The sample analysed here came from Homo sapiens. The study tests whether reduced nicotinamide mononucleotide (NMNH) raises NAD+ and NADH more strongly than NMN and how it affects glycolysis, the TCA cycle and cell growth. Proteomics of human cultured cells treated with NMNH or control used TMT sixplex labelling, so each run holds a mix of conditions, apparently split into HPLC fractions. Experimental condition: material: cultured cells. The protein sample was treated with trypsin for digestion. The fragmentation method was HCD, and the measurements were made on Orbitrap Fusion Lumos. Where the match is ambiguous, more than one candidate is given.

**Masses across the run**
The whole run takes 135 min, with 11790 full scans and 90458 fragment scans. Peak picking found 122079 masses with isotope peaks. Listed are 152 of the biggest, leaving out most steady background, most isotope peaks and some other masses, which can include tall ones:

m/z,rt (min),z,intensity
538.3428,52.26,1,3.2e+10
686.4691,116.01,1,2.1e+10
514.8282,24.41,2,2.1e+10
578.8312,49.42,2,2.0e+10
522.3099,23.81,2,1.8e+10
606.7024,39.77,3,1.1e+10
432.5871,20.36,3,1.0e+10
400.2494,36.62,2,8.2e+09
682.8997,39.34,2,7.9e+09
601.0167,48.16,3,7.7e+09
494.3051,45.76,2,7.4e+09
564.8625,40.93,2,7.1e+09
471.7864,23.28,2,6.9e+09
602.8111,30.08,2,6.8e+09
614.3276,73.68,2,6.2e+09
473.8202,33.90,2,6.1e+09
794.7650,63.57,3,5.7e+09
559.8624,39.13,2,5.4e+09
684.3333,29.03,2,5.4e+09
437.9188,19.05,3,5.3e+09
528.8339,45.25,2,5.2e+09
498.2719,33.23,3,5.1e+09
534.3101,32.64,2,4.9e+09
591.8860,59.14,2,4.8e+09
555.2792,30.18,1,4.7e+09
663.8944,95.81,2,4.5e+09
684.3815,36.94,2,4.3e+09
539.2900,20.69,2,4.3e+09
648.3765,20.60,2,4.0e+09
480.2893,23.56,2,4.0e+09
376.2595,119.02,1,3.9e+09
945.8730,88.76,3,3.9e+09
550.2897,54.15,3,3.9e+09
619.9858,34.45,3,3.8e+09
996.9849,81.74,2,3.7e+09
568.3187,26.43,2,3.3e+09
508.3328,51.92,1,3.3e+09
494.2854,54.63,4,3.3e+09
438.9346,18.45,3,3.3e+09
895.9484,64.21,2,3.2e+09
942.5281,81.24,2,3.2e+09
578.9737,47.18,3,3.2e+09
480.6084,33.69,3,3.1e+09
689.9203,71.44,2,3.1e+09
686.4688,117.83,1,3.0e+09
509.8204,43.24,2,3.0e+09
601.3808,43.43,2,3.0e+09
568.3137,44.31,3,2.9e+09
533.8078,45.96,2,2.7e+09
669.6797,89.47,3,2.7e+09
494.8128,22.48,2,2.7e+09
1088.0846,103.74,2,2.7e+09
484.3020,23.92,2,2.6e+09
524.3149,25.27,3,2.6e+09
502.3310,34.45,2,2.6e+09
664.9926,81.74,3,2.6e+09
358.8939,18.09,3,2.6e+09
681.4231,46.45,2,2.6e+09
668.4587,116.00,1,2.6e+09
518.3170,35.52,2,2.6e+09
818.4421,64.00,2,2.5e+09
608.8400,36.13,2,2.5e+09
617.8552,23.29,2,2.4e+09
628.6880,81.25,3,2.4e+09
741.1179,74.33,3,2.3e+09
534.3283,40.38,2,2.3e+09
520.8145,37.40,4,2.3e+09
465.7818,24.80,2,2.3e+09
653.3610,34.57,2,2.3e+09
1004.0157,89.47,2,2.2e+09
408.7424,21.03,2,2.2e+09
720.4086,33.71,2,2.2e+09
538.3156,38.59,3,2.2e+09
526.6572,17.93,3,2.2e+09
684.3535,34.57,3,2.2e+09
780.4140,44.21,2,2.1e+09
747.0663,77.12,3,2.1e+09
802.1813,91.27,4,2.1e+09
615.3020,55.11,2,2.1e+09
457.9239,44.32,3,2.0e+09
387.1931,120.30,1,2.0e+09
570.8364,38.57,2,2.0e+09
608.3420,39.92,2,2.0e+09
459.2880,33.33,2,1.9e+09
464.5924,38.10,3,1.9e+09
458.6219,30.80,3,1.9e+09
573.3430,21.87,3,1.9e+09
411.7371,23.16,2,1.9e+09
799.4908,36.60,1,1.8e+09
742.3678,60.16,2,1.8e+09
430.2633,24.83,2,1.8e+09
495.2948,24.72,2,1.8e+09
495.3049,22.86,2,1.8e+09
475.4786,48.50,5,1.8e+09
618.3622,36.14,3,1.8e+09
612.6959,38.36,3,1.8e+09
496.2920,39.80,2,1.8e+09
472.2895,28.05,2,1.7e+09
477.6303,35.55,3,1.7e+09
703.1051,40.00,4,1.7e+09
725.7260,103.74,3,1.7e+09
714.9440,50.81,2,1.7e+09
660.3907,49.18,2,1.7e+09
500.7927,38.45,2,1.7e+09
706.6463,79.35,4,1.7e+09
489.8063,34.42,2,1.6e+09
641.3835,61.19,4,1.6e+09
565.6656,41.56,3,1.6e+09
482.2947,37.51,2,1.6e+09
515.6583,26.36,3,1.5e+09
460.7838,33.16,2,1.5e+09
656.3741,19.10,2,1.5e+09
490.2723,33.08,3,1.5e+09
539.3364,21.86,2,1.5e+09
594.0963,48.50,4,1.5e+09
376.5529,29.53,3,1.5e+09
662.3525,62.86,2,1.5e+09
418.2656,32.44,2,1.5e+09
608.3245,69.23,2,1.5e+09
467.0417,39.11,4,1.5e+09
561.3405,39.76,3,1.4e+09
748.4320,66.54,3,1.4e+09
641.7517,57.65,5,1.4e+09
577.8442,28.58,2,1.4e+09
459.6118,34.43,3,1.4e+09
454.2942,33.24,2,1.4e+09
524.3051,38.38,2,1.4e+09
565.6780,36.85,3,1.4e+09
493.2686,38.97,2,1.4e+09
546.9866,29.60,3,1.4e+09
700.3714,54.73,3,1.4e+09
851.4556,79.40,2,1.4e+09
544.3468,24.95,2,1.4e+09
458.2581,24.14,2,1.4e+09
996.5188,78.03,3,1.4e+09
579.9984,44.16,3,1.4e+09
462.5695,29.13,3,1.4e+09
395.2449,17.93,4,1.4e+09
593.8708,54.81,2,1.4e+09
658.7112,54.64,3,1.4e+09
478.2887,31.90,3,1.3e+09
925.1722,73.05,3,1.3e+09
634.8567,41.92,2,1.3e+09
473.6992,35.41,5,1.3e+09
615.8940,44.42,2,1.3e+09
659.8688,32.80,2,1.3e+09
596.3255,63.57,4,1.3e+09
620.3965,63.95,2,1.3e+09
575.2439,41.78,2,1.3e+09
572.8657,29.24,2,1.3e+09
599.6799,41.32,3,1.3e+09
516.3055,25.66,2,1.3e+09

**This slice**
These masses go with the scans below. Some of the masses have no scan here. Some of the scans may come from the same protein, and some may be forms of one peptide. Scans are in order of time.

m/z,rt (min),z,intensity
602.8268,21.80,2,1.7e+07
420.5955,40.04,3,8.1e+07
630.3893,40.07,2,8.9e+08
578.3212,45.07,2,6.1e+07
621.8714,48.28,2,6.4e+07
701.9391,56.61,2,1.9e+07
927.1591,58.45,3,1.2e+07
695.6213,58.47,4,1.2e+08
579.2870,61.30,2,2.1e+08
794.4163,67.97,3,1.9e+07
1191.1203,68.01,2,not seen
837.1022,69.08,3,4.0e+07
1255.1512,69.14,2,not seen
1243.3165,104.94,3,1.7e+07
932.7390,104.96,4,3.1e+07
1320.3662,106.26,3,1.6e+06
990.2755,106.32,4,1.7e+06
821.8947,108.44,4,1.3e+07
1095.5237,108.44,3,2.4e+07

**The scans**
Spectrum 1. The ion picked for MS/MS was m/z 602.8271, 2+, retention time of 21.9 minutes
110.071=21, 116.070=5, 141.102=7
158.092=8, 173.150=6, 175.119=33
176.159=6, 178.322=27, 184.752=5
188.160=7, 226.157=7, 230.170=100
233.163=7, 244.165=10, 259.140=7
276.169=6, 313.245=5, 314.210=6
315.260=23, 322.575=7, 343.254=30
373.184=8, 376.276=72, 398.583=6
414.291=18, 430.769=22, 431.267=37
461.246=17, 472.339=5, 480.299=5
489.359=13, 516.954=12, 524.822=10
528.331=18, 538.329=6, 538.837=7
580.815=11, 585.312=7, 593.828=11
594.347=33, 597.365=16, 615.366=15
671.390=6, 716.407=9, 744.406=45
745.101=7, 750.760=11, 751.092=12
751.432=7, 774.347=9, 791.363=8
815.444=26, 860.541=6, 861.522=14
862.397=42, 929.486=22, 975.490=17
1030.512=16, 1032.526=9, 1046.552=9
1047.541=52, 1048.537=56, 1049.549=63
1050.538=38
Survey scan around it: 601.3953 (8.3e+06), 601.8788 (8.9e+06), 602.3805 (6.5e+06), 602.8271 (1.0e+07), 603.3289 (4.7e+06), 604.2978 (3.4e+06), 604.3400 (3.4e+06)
Fragment assignments: y1-NH3 (158.092) | y1 (175.119) | intact tag (230.170) | y2-NH3 (259.140) | y2 (276.169) | a1 (315.260) | b1 (343.254) | y3-NH3 (373.184) | b2 (414.291) | y4 (461.246) | b3 (528.331) | precursor-H2O 2+ (593.828) | b4 (615.366) | b5 (744.406) | y7 (791.363) | b6 (815.444) | y8 (862.397) | b7 (929.486)
Proposed peptide: [TMT6plex]-LANSEANTR
Match confidence: confident, 99%
Other candidates: none found
Protein: Pleckstrin homology domain-containing family F member 2 (PLEKHF2, Q9H8W4)

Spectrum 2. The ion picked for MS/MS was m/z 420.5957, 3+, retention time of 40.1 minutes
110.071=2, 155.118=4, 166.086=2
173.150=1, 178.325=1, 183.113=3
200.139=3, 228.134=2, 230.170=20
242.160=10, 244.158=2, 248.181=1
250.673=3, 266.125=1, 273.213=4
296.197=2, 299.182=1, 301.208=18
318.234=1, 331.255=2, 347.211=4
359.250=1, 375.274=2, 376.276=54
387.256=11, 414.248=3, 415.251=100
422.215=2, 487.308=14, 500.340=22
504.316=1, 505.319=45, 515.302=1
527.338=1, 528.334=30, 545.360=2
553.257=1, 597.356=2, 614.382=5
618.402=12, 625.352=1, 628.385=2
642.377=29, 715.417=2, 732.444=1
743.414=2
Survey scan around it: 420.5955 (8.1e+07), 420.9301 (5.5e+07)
Fragment assignments: int NI-CO (200.139) | int NI (228.134) | intact tag (230.170) | y2-H2O 2+ (244.158) | a1 (273.213) | b1 (301.208) | y1-NH3 (359.250) | y1 (376.276) | a2 (387.256) | b2 (415.251) | y2-H2O (487.308) | a3 (500.340) | y2 (505.319) | b3 (528.334) | a4 (614.382) | y3 (618.402) | b4-NH3 (625.352) | b4 (642.377) | y4-NH3 (715.417) | y4 (732.444)
Proposed peptide: [TMT6plex]-ANINIEK[TMT6plex]
Match confidence: confident, 99%
Other candidates: none found
Protein: Ras-related protein Rab-10 (RAB10, P61026)

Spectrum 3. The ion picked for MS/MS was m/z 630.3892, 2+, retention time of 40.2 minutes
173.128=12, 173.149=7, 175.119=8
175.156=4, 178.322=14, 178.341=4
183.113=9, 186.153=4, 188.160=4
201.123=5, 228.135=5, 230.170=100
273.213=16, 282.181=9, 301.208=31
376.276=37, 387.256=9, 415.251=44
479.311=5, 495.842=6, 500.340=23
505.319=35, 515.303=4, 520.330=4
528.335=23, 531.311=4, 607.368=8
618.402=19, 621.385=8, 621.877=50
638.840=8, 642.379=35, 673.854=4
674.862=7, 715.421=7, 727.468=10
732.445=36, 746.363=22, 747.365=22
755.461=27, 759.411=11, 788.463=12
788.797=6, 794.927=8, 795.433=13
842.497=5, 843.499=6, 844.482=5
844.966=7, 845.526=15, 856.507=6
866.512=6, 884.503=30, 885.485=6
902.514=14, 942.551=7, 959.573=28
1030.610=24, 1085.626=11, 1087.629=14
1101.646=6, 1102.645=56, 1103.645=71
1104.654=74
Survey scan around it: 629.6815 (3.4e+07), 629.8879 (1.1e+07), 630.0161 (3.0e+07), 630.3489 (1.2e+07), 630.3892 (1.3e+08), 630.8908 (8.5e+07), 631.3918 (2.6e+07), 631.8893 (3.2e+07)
The same neutral mass as scan 2, in a different charge state and at about the same time. Recurring here: scan 2's b1, b2, b3, b4, y1, y2, y3 and y4.
Fragment assignments: int NI (228.135) | intact tag (230.170) | a1 (273.213) | b1 (301.208) | y1 (376.276) | a2 (387.256) | b2 (415.251) | a3 (500.340) | y2 (505.319) | b3 (528.335) | y3 (618.402) | precursor-H2O 2+ (621.385) | precursor-NH3 2+ (621.877) | b4 (642.379) | y4-NH3 (715.421) | a5 (727.468) | y4 (732.445) | b5 (755.461) | y5 (845.526) | a6 (856.507) | b6 (884.503) | y6-NH3 (942.551) | y6 (959.573)
Proposed peptide: [TMT6plex]-ANINIEK[TMT6plex]
Match confidence: confident, 99%
Other candidates: none found
Protein: Ras-related protein Rab-10 (RAB10, P61026)

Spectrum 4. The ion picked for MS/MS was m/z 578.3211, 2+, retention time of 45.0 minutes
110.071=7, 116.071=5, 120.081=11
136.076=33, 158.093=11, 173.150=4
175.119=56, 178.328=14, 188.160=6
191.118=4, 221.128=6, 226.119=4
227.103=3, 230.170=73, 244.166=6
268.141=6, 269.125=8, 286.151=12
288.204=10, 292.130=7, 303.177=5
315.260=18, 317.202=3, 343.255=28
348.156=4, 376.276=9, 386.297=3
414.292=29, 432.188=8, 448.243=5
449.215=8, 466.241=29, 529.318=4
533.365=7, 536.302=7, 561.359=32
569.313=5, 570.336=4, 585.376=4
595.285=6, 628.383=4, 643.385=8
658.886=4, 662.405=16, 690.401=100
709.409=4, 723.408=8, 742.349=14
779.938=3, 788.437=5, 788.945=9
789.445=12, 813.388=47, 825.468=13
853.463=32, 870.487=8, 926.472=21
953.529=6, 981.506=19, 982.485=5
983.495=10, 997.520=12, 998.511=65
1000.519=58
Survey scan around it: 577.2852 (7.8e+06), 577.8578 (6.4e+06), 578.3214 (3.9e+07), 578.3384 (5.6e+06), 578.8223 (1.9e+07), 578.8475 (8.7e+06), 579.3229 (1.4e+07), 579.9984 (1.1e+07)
Fragment assignments: imm(F) (120.081) | imm(Y) (136.076) | y1-NH3 (158.093) | y1 (175.119) | intact tag (230.170) | y2-NH3 (286.151) | int YQ (292.130) | y2 (303.177) | a1 (315.260) | b1 (343.255) | int AFE (348.156) | a2 (386.297) | b2 (414.292) | y3-NH3 (449.215) | y3 (466.241) | a3 (533.365) | b3 (561.359) | precursor-H2O 2+ (569.313) | y4 (595.285) | a4 (662.405) | b4 (690.401) | y5 (742.349) | y6 (813.388) | a5 (825.468) | b5 (853.463)
Proposed peptide: [TMT6plex]-LAFEYQR
Match confidence: confident, 99%
Other candidates: none found
Protein: 2-oxoadipate dehydrogenase complex component E1 (DHTKD1, Q96HY7)

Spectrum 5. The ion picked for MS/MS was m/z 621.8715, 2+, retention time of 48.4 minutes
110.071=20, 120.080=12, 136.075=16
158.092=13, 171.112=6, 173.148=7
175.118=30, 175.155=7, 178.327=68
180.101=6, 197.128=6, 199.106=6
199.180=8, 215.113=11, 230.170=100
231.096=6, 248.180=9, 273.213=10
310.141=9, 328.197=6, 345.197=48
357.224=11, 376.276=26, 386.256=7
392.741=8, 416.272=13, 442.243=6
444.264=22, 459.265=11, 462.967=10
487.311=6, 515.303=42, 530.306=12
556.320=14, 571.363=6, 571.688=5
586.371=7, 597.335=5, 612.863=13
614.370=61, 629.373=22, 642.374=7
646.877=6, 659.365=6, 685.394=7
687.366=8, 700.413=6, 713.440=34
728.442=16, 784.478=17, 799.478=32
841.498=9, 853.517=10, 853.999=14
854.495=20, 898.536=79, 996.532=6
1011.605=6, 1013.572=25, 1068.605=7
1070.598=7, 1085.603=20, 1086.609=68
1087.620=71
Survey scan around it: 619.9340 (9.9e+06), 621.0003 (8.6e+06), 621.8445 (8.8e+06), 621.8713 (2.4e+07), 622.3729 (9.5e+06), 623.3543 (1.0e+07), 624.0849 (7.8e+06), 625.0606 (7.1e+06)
Fragment assignments: y1-NH3 (158.092) | int VA (171.112) | y1 (175.118) | y2-NH3 (215.113) | intact tag (230.170) | y3-NH3 (328.197) | b1 (345.197) | a2 (416.272) | y5-NH3 (442.243) | b2 (444.264) | y5 (459.265) | a3 (487.311) | b3 (515.303) | y6 (530.306) | precursor-H2O 2+ (612.863) | b4 (614.370) | y7 (629.373) | b5 (713.440) | y8 (728.442) | b6 (784.478) | y9 (799.478) | b7 (841.498) | b9 (1011.605)
Proposed peptide: [TMT6plex]-DVAVVAGGLGR
Match confidence: confident, 99%
Other candidates: none found
Protein: V-type proton ATPase subunit S1 (ATP6AP1, Q15904)

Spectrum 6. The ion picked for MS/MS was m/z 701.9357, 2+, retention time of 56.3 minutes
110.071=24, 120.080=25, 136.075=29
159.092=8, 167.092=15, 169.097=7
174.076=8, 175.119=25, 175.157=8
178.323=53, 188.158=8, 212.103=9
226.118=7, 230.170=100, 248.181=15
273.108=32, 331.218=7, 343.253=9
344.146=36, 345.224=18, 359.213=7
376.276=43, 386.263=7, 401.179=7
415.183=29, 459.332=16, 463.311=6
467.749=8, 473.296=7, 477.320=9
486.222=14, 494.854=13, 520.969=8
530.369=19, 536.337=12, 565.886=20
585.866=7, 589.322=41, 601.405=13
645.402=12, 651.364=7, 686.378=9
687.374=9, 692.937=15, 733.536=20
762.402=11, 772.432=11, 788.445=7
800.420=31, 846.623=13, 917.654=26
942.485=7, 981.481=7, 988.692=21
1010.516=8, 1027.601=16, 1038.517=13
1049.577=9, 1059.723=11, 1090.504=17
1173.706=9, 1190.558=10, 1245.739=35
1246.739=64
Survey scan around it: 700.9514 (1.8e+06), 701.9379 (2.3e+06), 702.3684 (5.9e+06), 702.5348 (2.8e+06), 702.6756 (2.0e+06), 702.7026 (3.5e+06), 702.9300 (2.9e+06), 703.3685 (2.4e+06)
Fragment assignments: none made
Proposed peptide: not identified

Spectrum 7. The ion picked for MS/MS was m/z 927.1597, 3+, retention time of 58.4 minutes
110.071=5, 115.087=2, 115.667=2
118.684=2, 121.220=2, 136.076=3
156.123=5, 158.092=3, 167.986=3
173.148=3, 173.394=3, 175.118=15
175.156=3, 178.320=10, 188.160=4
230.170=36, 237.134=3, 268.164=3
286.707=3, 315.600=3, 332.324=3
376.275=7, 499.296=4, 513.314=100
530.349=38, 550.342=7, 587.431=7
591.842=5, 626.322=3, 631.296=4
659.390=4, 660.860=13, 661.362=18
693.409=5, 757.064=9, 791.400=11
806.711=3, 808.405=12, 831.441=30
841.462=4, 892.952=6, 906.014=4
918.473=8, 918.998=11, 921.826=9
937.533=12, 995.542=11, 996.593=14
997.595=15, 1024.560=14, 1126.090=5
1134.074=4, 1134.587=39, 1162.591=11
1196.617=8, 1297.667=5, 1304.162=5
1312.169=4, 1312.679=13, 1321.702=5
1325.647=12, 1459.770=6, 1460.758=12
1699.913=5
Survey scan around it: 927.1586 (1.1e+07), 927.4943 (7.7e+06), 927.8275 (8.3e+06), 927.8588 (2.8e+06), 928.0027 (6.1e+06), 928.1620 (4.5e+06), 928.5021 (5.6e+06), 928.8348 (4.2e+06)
Fragment assignments: imm(Y) (136.076) | y1-NH3 (158.092) | y1 (175.118) | intact tag (230.170) | int PVA (268.164) | y5 (513.314) | b1 (587.431) | y10 2+ (660.860) | y10 2+ isotope (661.362) | y7 (791.400) | b10 2+ (937.533) | b4 (996.593) | b4 isotope (997.595) | b13 2+ (1134.074) | b8 (1459.770)
Proposed peptide: [TMT6plex]-K[TMT6plex]FFDANYDGK[TMT6plex]DYDPVAAR
Match confidence: probable, 90%
Other candidates: none found
Protein: Microtubule-associated protein RP/EB family member 1 (MAPRE1, Q15691)

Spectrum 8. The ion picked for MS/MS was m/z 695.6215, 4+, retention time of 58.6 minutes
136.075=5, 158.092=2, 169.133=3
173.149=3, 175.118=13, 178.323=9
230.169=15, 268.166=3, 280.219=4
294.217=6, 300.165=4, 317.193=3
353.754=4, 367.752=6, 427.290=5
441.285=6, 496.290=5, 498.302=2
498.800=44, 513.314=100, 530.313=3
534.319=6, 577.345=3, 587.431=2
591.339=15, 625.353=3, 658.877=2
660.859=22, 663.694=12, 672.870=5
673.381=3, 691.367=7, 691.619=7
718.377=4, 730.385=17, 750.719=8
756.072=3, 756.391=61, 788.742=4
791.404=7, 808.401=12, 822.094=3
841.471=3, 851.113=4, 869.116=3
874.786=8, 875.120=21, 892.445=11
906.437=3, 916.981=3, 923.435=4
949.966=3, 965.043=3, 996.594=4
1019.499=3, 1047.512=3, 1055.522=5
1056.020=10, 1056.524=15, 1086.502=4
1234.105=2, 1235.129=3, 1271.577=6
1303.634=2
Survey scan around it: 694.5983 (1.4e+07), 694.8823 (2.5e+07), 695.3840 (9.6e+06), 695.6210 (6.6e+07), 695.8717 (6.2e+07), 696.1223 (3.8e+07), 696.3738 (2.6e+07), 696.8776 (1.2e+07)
The same neutral mass as scan 7, in a different charge state and at about the same time. The peaks in common include that scan's b1, b4, y1, y5, y7 and y10 2+.
Fragment assignments: imm(Y) (136.075) | y1-NH3 (158.092) | y1 (175.118) | intact tag (230.169) | int PVA (268.166) | b1 2+ (294.217) | y3-NH3 (300.165) | y3 (317.193) | b2 2+ (367.752) | b3 2+ (441.285) | y5-NH3 (496.290) | b4 2+ (498.800) | y5 (513.314) | int DGK[TMT6plex] (530.313) | b5 2+ (534.319) | b1 (587.431) | b6 2+ (591.339) | b10 3+ (625.353) | y10 2+ (660.859) | b11 3+ (663.694) | b7 2+ (672.870) | precursor-NH3 4+ (691.367) | precursor-NH3 4+ isotope (691.619) | y11 2+ (718.377) | b8 2+ (730.385) | b13 3+ (756.391) | b14 3+ (788.742) | y7 (791.404) | b17 3+ (869.116) | y14 2+ (892.445) | y8 (906.437) | y15 2+ (949.966) | b4 (996.594)
Proposed peptide: [TMT6plex]-K[TMT6plex]FFDANYDGK[TMT6plex]DYDPVAAR
Match confidence: confident, 99%
Other candidates: none found
Protein: Microtubule-associated protein RP/EB family member 1 (MAPRE1, Q15691)

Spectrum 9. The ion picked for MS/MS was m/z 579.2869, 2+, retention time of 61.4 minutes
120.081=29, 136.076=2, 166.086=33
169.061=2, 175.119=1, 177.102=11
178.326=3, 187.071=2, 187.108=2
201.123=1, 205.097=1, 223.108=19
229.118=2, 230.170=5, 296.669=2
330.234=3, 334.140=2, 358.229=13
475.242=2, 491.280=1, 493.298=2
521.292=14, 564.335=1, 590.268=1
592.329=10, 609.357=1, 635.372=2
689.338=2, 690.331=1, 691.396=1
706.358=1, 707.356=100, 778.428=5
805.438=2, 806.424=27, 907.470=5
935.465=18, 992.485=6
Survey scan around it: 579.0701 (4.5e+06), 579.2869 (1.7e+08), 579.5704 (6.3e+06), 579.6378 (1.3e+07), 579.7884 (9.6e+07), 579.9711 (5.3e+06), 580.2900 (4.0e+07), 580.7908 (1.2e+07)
Fragment assignments: imm(F) (120.081) | imm(Y) (136.076) | y1 (166.086) | int AD (187.071) | int VE-CO (201.123) | y2-H2O (205.097) | y2 (223.108) | int VE (229.118) | intact tag (230.170) | a1 (330.234) | y3-H2O (334.140) | b1 (358.229) | a2 (493.298) | b2 (521.292) | a3 (564.335) | b3 (592.329) | b4-NH3 (690.331) | b4 (707.356) | a5 (778.428) | b5 (806.424) | a6 (907.470) | b6 (935.465) | b7 (992.485)
Proposed peptide: [TMT6plex]-QYADVEGF
Match confidence: confident, 99%
Other candidates: none found
Protein: Isoform 2 of Heterogeneous nuclear ribonucleoprotein K (HNRNPK, P61978-2) (or a close relative)

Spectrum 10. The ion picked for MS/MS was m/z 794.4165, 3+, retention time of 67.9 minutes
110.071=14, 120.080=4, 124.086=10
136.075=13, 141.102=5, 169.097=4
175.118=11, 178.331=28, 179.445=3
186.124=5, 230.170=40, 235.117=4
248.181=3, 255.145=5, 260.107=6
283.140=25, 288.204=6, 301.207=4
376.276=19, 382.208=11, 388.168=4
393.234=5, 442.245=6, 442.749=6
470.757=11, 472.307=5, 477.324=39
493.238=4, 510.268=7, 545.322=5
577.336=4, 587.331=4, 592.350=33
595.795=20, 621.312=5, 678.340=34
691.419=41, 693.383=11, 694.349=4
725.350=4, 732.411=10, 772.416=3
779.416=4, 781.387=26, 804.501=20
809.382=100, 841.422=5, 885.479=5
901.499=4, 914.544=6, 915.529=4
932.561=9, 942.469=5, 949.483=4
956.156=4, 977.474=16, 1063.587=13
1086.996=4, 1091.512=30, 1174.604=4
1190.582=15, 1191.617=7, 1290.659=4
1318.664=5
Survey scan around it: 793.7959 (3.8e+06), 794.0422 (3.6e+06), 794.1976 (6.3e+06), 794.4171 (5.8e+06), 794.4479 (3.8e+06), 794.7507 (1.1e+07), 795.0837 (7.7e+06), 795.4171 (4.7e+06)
Fragment assignments: imm(Y) (136.075) | int PA-CO (141.102) | int PA (169.097) | intact tag (230.170) | int QM (260.107) | int PAN (283.140) | y1 (376.276) | int PANV (382.208) | int QMQ (388.168) | y2 (477.324) | int PANVQ (510.268) | y8-H2O 2+ (587.331) | y3 (592.350) | b6 (678.340) | y4 (691.419) | a7 (781.387) | y5 (804.501) | b7 (809.382) | y6-H2O (914.544) | y6-NH3 (915.529) | y6 (932.561) | b9 (977.474) | b10 (1091.512) | b11 (1190.582)
Proposed peptide: [TMT6plex]-GGYGGGMPANVQMQLVDTK[TMT6plex]
Match confidence: confident, 99%
Other candidates: none found
Protein: CDC42 small effector protein 2 (CDC42SE2, Q9NRR3)

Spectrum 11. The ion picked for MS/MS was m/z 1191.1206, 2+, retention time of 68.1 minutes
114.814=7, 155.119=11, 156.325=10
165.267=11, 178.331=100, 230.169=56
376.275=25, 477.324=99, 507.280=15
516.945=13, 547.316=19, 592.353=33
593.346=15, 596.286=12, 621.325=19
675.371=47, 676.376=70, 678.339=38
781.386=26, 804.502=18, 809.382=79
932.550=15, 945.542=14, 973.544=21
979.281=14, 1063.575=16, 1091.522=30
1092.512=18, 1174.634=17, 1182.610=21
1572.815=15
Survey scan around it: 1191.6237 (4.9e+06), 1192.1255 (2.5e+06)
Same neutral mass as scan 10, in a different charge state and at about the same time. The peaks in common include scan 10's b6, b7, b10, y1, y2, y3, y5 and y6.
Fragment assignments: intact tag (230.169) | y1 (376.275) | y2 (477.324) | b3 (507.280) | y3 (592.353) | b5 (621.325) | b6 (678.339) | a7 (781.386) | y5 (804.502) | b7 (809.382) | y6 (932.550) | b10 (1091.522) | y8-NH3 (1174.634) | precursor-NH3 2+ (1182.610)
Proposed peptide: [TMT6plex]-GGYGGGMPANVQMQLVDTK[TMT6plex]
Match confidence: confident, 99%
Other candidates: none found
Protein: CDC42 small effector protein 2 (CDC42SE2, Q9NRR3)

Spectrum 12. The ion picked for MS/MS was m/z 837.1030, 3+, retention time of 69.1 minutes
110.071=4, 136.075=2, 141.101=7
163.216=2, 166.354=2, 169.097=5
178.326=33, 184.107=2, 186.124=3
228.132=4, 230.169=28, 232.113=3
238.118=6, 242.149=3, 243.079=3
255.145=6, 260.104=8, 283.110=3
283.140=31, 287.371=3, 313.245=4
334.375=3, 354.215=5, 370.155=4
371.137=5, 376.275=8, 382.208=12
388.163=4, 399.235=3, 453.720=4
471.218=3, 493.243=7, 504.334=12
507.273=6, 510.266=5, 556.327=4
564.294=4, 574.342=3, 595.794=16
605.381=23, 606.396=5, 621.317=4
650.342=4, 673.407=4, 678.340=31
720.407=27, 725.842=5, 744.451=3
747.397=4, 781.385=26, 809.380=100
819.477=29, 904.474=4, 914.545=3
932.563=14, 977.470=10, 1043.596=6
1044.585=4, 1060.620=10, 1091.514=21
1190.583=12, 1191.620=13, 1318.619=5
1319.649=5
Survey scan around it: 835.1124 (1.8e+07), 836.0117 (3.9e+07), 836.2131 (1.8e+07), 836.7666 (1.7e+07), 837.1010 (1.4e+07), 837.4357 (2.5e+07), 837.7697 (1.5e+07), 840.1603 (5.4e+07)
Compared with scan 10, this peptide measures about 128.06 Da heavier. Shared peaks include that scan's b6, b7, b9, b10 and b11. Moved by the same mass: scan 10's y1 to 504.334 (y3 here), y2 to 605.381 (y4 here), y3 to 720.407 (y5 here), y4 to 819.477 (y6 here), y5 to 932.563 (y7 here).
Fragment assignments: imm(Y) (136.075) | int PA-CO (141.101) | int PA (169.097) | int VQ (228.132) | intact tag (230.169) | int QM-CO (232.113) | int QL (242.149) | int QM (260.104) | int PAN (283.140) | int PANV (382.208) | int QMQ (388.163) | y3 (504.334) | b3 (507.273) | int PANVQ (510.266) | int DTK[TMT6plex]-H2O (556.327) | b4 (564.294) | int DTK[TMT6plex] (574.342) | y4 (605.381) | b5 (621.317) | a6 (650.342) | int VDTK[TMT6plex] (673.407) | b6 (678.340) | y5 (720.407) | a7 (781.385) | b7 (809.380) | y6 (819.477) | y7-H2O (914.545) | y7 (932.563) | b9 (977.470) | y8-NH3 (1043.596) | y8 (1060.620) | b10 (1091.514) | b11 (1190.583)
Proposed peptide: [TMT6plex]-GGYGGGMPANVQMQLVDTK[TMT6plex]AG
Match confidence: confident, 99%
Other candidates: none found
Protein: CDC42 small effector protein 2 (CDC42SE2, Q9NRR3)

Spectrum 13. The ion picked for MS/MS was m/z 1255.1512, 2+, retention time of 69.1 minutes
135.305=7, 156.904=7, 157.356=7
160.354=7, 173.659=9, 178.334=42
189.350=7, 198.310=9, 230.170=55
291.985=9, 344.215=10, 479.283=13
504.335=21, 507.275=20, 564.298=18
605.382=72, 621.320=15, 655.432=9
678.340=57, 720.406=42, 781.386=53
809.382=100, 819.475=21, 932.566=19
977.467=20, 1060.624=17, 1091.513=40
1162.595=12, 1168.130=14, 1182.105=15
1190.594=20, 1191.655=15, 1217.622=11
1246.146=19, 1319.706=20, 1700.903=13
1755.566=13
The same neutral mass as scan 12, in a different charge state and at about the same time. Shared peaks include scan 12's b10, b11, y3, y4, y5, y6, y7 and y8.
Fragment assignments: intact tag (230.170) | b2 (344.215) | a3 (479.283) | y3 (504.335) | b3 (507.275) | b4 (564.298) | y4 (605.382) | b5 (621.320) | b6 (678.340) | y5 (720.406) | a7 (781.386) | b7 (809.382) | y6 (819.475) | y7 (932.566) | b9 (977.467) | y8 (1060.624) | b10 (1091.513) | a11 (1162.595) | b19 2+ (1182.105) | b11 (1190.594) | y9 (1191.655) | b20 2+ (1217.622) | precursor-H2O 2+ (1246.146) | y10 (1319.706) | y14 (1700.903)
Proposed peptide: [TMT6plex]-GGYGGGMPANVQMQLVDTK[TMT6plex]AG
Match confidence: confident, 99%
Other candidates: none found
Protein: CDC42 small effector protein 2 (CDC42SE2, Q9NRR3)

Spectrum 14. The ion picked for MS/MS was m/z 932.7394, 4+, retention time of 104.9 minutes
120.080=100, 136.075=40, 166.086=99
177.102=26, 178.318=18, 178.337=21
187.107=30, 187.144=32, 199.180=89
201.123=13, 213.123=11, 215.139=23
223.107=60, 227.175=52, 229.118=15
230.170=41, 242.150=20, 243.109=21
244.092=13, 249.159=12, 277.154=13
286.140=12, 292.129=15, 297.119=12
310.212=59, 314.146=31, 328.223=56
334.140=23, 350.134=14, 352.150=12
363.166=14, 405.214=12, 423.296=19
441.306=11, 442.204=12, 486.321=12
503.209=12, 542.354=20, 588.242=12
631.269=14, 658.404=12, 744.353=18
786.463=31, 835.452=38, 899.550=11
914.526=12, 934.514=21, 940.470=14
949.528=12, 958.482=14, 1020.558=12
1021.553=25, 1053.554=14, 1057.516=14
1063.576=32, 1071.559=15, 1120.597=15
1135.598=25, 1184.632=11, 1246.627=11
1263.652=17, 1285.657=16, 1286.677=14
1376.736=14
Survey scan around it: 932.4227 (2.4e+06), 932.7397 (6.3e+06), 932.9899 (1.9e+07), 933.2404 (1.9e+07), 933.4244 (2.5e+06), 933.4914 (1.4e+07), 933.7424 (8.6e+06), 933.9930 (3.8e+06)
Fragment assignments: imm(F) (120.080) | imm(Y) (136.075) | y1 (166.086) | int SV (187.107) | int IT-CO (187.144) | a2 (199.180) | int VE-CO (201.123) | int IT (215.139) | y2 (223.107) | b2 (227.175) | int VE (229.118) | intact tag (230.170) | int QI (242.150) | int QN (243.109) | int QD (244.092) | int YL-CO (249.159) | int YL (277.154) | int ADV (286.140) | int QY (292.129) | b3-H2O (310.212) | int QNA (314.146) | b3 (328.223) | y3-H2O (334.140) | int YAD (350.134) | y3 (352.150) | int AQY (363.166) | int QYL (405.214) | b4-H2O (423.296) | b4 (441.306) | int QNAQ (442.204) | int K[TMT6plex]Q (486.321) | b5 (542.354) | int NSVK[TMT6plex] (658.404) | b10-H2O (1053.554) | b10 (1071.559) | y20-H2O 2+ (1263.652) | y9 (1285.657)
Proposed peptide: IITITGTQDQIQNAQYLLQNSVK[TMT6plex]QYADVEGF
Match confidence: probable, 90%
Other candidates: none found
Protein: Isoform 2 of Heterogeneous nuclear ribonucleoprotein K (HNRNPK, P61978-2) (or a close relative)

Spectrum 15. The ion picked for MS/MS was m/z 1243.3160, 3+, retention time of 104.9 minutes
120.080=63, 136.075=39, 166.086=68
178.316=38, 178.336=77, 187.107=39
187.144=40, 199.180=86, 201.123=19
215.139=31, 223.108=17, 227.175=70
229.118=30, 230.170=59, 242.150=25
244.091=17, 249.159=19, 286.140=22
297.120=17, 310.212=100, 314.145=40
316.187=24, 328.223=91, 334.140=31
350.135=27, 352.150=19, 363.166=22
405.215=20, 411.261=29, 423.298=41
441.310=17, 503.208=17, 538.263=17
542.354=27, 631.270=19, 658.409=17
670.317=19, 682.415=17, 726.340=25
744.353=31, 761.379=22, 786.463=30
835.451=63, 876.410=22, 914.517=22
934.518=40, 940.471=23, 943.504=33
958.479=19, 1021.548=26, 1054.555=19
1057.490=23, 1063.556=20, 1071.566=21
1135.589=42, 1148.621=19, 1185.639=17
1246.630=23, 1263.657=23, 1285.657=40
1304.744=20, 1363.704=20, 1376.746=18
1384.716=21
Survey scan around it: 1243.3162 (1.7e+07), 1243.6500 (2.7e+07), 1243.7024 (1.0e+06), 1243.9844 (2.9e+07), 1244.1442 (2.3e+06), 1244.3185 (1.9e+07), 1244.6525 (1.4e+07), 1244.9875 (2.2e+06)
Same neutral mass as scan 14, in a different charge state and at about the same time. Recurring here: that scan's b3, b4, b5, b10, y1, y2, y3 and y9.
Fragment assignments: imm(F) (120.080) | imm(Y) (136.075) | y1 (166.086) | int SV (187.107) | int IT-CO (187.144) | a2 (199.180) | int VE-CO (201.123) | int IT (215.139) | y2 (223.108) | b2 (227.175) | int VE (229.118) | intact tag (230.170) | int QI (242.150) | int QD (244.091) | int ADV (286.140) | b3-H2O (310.212) | int QNA (314.145) | int TIT (316.187) | b3 (328.223) | y3-H2O (334.140) | int YAD (350.135) | y3 (352.150) | int AQY (363.166) | int QYL (405.215) | b4-H2O (423.298) | b4 (441.310) | b5 (542.354) | int NSVK[TMT6plex] (658.409) | b7-H2O (682.415) | b9 (943.504) | b10 (1071.566) | y9 (1285.657) | y10 (1384.716)
Proposed peptide: IITITGTQDQIQNAQYLLQNSVK[TMT6plex]QYADVEGF
Match confidence: probable, 90%
Other candidates: none found
Protein: Isoform 2 of Heterogeneous nuclear ribonucleoprotein K (HNRNPK, P61978-2) (or a close relative)

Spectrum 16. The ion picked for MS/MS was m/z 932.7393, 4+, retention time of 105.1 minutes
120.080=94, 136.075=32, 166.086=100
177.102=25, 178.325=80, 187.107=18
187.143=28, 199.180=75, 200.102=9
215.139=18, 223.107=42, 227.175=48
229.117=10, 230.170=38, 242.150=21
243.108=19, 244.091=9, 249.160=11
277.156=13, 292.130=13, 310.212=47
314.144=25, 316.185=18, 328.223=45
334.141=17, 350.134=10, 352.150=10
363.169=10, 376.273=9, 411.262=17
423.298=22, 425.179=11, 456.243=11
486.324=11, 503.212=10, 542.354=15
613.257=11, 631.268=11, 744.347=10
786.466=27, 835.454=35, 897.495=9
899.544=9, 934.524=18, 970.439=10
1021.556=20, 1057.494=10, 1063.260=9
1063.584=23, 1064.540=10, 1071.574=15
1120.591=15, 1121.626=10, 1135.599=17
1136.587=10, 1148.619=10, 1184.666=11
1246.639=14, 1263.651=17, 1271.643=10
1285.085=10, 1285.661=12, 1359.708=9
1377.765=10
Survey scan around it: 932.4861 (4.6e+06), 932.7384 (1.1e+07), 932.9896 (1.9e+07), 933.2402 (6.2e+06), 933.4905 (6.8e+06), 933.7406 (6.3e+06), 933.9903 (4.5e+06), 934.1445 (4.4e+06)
The same precursor as scan 14 and at about the same time. The peaks in common include scan 14's b2, b3, b5, b10, y1, y2, y3 and y9.
Fragment assignments: imm(F) (120.080) | imm(Y) (136.075) | y1 (166.086) | int SV (187.107) | int IT-CO (187.143) | a2 (199.180) | int AQ (200.102) | int IT (215.139) | y2 (223.107) | b2 (227.175) | int VE (229.117) | intact tag (230.170) | int QI (242.150) | int QN (243.108) | int QD (244.091) | int YL-CO (249.160) | int YL (277.156) | int QY (292.130) | b3-H2O (310.212) | int QNA (314.144) | int TIT (316.185) | b3 (328.223) | y3-H2O (334.141) | int YAD (350.134) | y3 (352.150) | int AQY (363.169) | b4-H2O (423.298) | int K[TMT6plex]Q (486.324) | b5 (542.354) | b10 (1071.574) | y20-H2O 2+ (1263.651) | y9 (1285.661)
Proposed peptide: IITITGTQDQIQNAQYLLQNSVK[TMT6plex]QYADVEGF
Match confidence: probable, 90%
Other candidates: none found
Protein: Isoform 2 of Heterogeneous nuclear ribonucleoprotein K (HNRNPK, P61978-2) (or a close relative)

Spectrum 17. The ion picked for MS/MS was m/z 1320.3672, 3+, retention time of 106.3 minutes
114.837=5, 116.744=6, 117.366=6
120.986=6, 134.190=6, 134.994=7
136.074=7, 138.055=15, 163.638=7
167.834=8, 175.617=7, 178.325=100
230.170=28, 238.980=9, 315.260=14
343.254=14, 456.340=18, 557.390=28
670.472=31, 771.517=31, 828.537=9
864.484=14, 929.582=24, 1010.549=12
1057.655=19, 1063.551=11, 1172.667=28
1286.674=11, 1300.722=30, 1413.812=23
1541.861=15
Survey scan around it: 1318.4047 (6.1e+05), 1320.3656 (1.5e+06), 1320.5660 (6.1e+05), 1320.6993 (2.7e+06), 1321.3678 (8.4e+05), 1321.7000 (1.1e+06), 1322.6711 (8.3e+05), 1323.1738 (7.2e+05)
Fragment assignments: imm(Y) (136.074) | intact tag (230.170) | a1 (315.260) | b1 (343.254) | b2 (456.340) | b3 (557.390) | b4 (670.472) | b5 (771.517) | b6 (828.537) | b7 (929.582) | b8 (1057.655) | b9 (1172.667) | b10 (1300.722) | b11 (1413.812) | b12 (1541.861)
Proposed peptide: [TMT6plex]-IITITGTQDQIQNAQYLLQN[Deamidated]SVK[TMT6plex]QYADVEGF as its M+1 isotope
Match confidence: unlikely, 35%
Other candidates: [TMT6plex]-IITITGTQDQIQN[Deamidated]AQYLLQNSVK[TMT6plex]QYADVEGF as its M+1 isotope - unlikely, 20%; [TMT6plex]-IITITGTQDQIQNAQYLLQNSVK[TMT6plex]Q[Deamidated]YADVEGF as its M+1 isotope - unlikely, 10%; [TMT6plex]-IITITGTQDQIQNAQYLLQ[Deamidated]NSVK[TMT6plex]QYADVEGF as its M+1 isotope - unlikely, 10%; something else - unlikely, 25%
Protein: Isoform 2 of Heterogeneous nuclear ribonucleoprotein K (HNRNPK, P61978-2) (or a close relative), if the peptide is right

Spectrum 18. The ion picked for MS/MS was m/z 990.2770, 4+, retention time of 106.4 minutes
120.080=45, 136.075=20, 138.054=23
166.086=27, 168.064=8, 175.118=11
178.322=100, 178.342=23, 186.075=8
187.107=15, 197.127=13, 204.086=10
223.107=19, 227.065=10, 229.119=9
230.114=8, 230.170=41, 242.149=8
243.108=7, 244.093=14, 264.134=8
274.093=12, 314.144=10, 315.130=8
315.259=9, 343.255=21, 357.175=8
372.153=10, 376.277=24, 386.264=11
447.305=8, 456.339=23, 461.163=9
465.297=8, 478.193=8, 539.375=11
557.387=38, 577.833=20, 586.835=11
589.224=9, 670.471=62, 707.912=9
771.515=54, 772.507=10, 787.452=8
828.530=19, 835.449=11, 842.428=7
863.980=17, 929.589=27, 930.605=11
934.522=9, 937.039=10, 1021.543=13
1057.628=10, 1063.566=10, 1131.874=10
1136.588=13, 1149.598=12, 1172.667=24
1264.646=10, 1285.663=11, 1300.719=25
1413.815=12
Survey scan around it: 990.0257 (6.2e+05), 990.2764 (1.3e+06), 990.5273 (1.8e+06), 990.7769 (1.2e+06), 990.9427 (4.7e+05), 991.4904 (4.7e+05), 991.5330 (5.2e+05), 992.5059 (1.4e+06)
Compared with scan 14, the neutral mass is about 230.15 Da heavier. Recurring here: scan 14's y1, y2 and y9.
Fragment assignments: imm(F) (120.080) | imm(Y) (136.075) | y1 (166.086) | int SV (187.107) | y2 (223.107) | int VE (229.119) | int TQ (230.114) | intact tag (230.170) | int QI (242.149) | int QN (243.108) | int QD (244.093) | int QNA (314.144) | a1 (315.259) | b1 (343.255) | int DQI (357.175) | int QDQ (372.153) | b2 (456.339) | int QYAD (478.193) | b3-H2O (539.375) | b3 (557.387) | b4 (670.471) | b5 (771.515) | b6 (828.530) | b7 (929.589) | b8 (1057.628) | b9 (1172.667) | y20-NH3 2+ (1264.646) | y9 (1285.663) | b10 (1300.719) | b11 (1413.815)
Proposed peptide: [TMT6plex]-IITITGTQDQIQNAQYLLQN[Deamidated]SVK[TMT6plex]QYADVEGF
Match confidence: possible, 50%
Other candidates: [TMT6plex]-IITITGTQDQIQNAQYLLQ[Deamidated]NSVK[TMT6plex]QYADVEGF - unlikely, 15%; [TMT6plex]-IITITGTQDQIQNAQ[Deamidated]YLLQNSVK[TMT6plex]QYADVEGF - unlikely, 10%; [TMT6plex]-IITITGTQDQIQNAQYLLQNSVK[TMT6plex]QYADVEGF as its M+1 isotope - unlikely, 5%; something else - unlikely, 20%
Protein: Isoform 2 of Heterogeneous nuclear ribonucleoprotein K (HNRNPK, P61978-2) (or a close relative), if the peptide is right

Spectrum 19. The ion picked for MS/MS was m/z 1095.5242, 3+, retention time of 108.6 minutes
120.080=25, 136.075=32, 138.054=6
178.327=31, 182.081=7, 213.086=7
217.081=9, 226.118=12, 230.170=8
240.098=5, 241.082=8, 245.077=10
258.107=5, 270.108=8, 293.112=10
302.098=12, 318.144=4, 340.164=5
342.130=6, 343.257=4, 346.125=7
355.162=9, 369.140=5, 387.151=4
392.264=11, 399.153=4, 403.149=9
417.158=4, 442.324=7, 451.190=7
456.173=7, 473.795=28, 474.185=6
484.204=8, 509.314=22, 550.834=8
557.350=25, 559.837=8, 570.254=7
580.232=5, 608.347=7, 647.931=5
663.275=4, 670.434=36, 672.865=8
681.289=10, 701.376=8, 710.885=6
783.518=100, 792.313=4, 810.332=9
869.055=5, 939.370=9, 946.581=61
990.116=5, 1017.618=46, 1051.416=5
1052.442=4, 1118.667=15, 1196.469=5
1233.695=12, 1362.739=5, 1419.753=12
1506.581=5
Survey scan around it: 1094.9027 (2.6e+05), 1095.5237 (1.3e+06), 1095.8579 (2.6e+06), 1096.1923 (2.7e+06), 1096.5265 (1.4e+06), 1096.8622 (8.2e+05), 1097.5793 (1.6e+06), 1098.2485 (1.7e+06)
Fragment assignments: imm(F) (120.080) | imm(Y) (136.075) | y1 (182.081) | int PD (213.086) | int TD (217.081) | int PQ (226.118) | intact tag (230.170) | int QE-H2O (240.098) | int DE (245.077) | int QE (258.107) | y2-H2O (293.112) | int DEG (302.098) | int GGPQ (340.164) | int PDE (342.130) | b1 (343.257) | int TDE (346.125) | int PQE (355.162) | int QEE-H2O (369.140) | int QEE (387.151) | int PDEG (399.153) | int TDEG (403.149) | b2 (442.324) | int PDEGG (456.173) | int PQEE (484.204) | b3 (557.350) | b4 (670.434) | b5 (783.518) | b6 (946.581) | b7 (1017.618) | y8 (1051.416) | b8 (1118.667) | b9 (1233.695) | b10 (1362.739) | b11 (1419.753) | y13 (1506.581)
Proposed peptide: [TMT6plex]-IVDILYATDEGFVIPDEGGPQEEQEEY
Match confidence: confident, 99%
Other candidates: none found
Protein: Microtubule-associated protein RP/EB family member 1 (MAPRE1, Q15691)

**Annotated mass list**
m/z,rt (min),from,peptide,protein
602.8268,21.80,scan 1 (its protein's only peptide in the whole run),[TMT6plex]-LANSEANTR,PLEKHF2 (rests on one peptide)
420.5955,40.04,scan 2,[TMT6plex]-ANINIEK[TMT6plex],RAB10
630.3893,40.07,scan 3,[TMT6plex]-ANINIEK[TMT6plex],RAB10
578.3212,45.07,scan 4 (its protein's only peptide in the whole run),[TMT6plex]-LAFEYQR,DHTKD1 (rests on one peptide)
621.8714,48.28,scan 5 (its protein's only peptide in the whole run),[TMT6plex]-DVAVVAGGLGR,ATP6AP1 (rests on one peptide)
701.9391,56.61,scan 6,unknown,-
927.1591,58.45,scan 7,[TMT6plex]-K[TMT6plex]FFDANYDGK[TMT6plex]DYDPVAAR,MAPRE1
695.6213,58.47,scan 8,[TMT6plex]-K[TMT6plex]FFDANYDGK[TMT6plex]DYDPVAAR,MAPRE1
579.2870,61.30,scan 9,[TMT6plex]-QYADVEGF,HNRNPK (or a close relative)
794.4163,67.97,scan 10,[TMT6plex]-GGYGGGMPANVQMQLVDTK[TMT6plex],CDC42SE2
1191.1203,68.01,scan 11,[TMT6plex]-GGYGGGMPANVQMQLVDTK[TMT6plex],CDC42SE2
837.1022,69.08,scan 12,[TMT6plex]-GGYGGGMPANVQMQLVDTK[TMT6plex]AG,CDC42SE2
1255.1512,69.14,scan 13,[TMT6plex]-GGYGGGMPANVQMQLVDTK[TMT6plex]AG,CDC42SE2
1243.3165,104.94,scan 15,IITITGTQDQIQNAQYLLQNSVK[TMT6plex]QYADVEGF,HNRNPK (or a close relative)
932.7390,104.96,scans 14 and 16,IITITGTQDQIQNAQYLLQNSVK[TMT6plex]QYADVEGF,HNRNPK (or a close relative)
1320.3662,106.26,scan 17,[TMT6plex]-IITITGTQDQIQNAQYLLQN[Deamidated]SVK[TMT6plex]QYADVEGF as its M+1 isotope (only a guess),"HNRNPK (or a close relative), if the peptide is right"
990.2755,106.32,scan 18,[TMT6plex]-IITITGTQDQIQNAQYLLQN[Deamidated]SVK[TMT6plex]QYADVEGF (uncertain),"HNRNPK (or a close relative), if the peptide is right"
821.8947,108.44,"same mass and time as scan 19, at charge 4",[TMT6plex]-IVDILYATDEGFVIPDEGGPQEEQEEY,MAPRE1
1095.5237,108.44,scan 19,[TMT6plex]-IVDILYATDEGFVIPDEGGPQEEQEEY,MAPRE1

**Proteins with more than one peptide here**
- Scans 7, 8 and 19: 2 peptides of Microtubule-associated protein RP/EB family member 1 (MAPRE1, Q15691). These scans cover residues 113-130 and 242-268 of its 268 residues.
- Scans 9, 14, 15 and 16: 2 peptides of Isoform 2 of Heterogeneous nuclear ribonucleoprotein K (HNRNPK, P61978-2). These scans cover residues 434-464 of its 464 residues. Each could also come from a close relative. Scans 17 and 18 may belong here too.
- Scans 10, 11, 12 and 13: 2 peptides of CDC42 small effector protein 2 (CDC42SE2, Q9NRR3). These scans cover residues 64-84 of its 84 residues.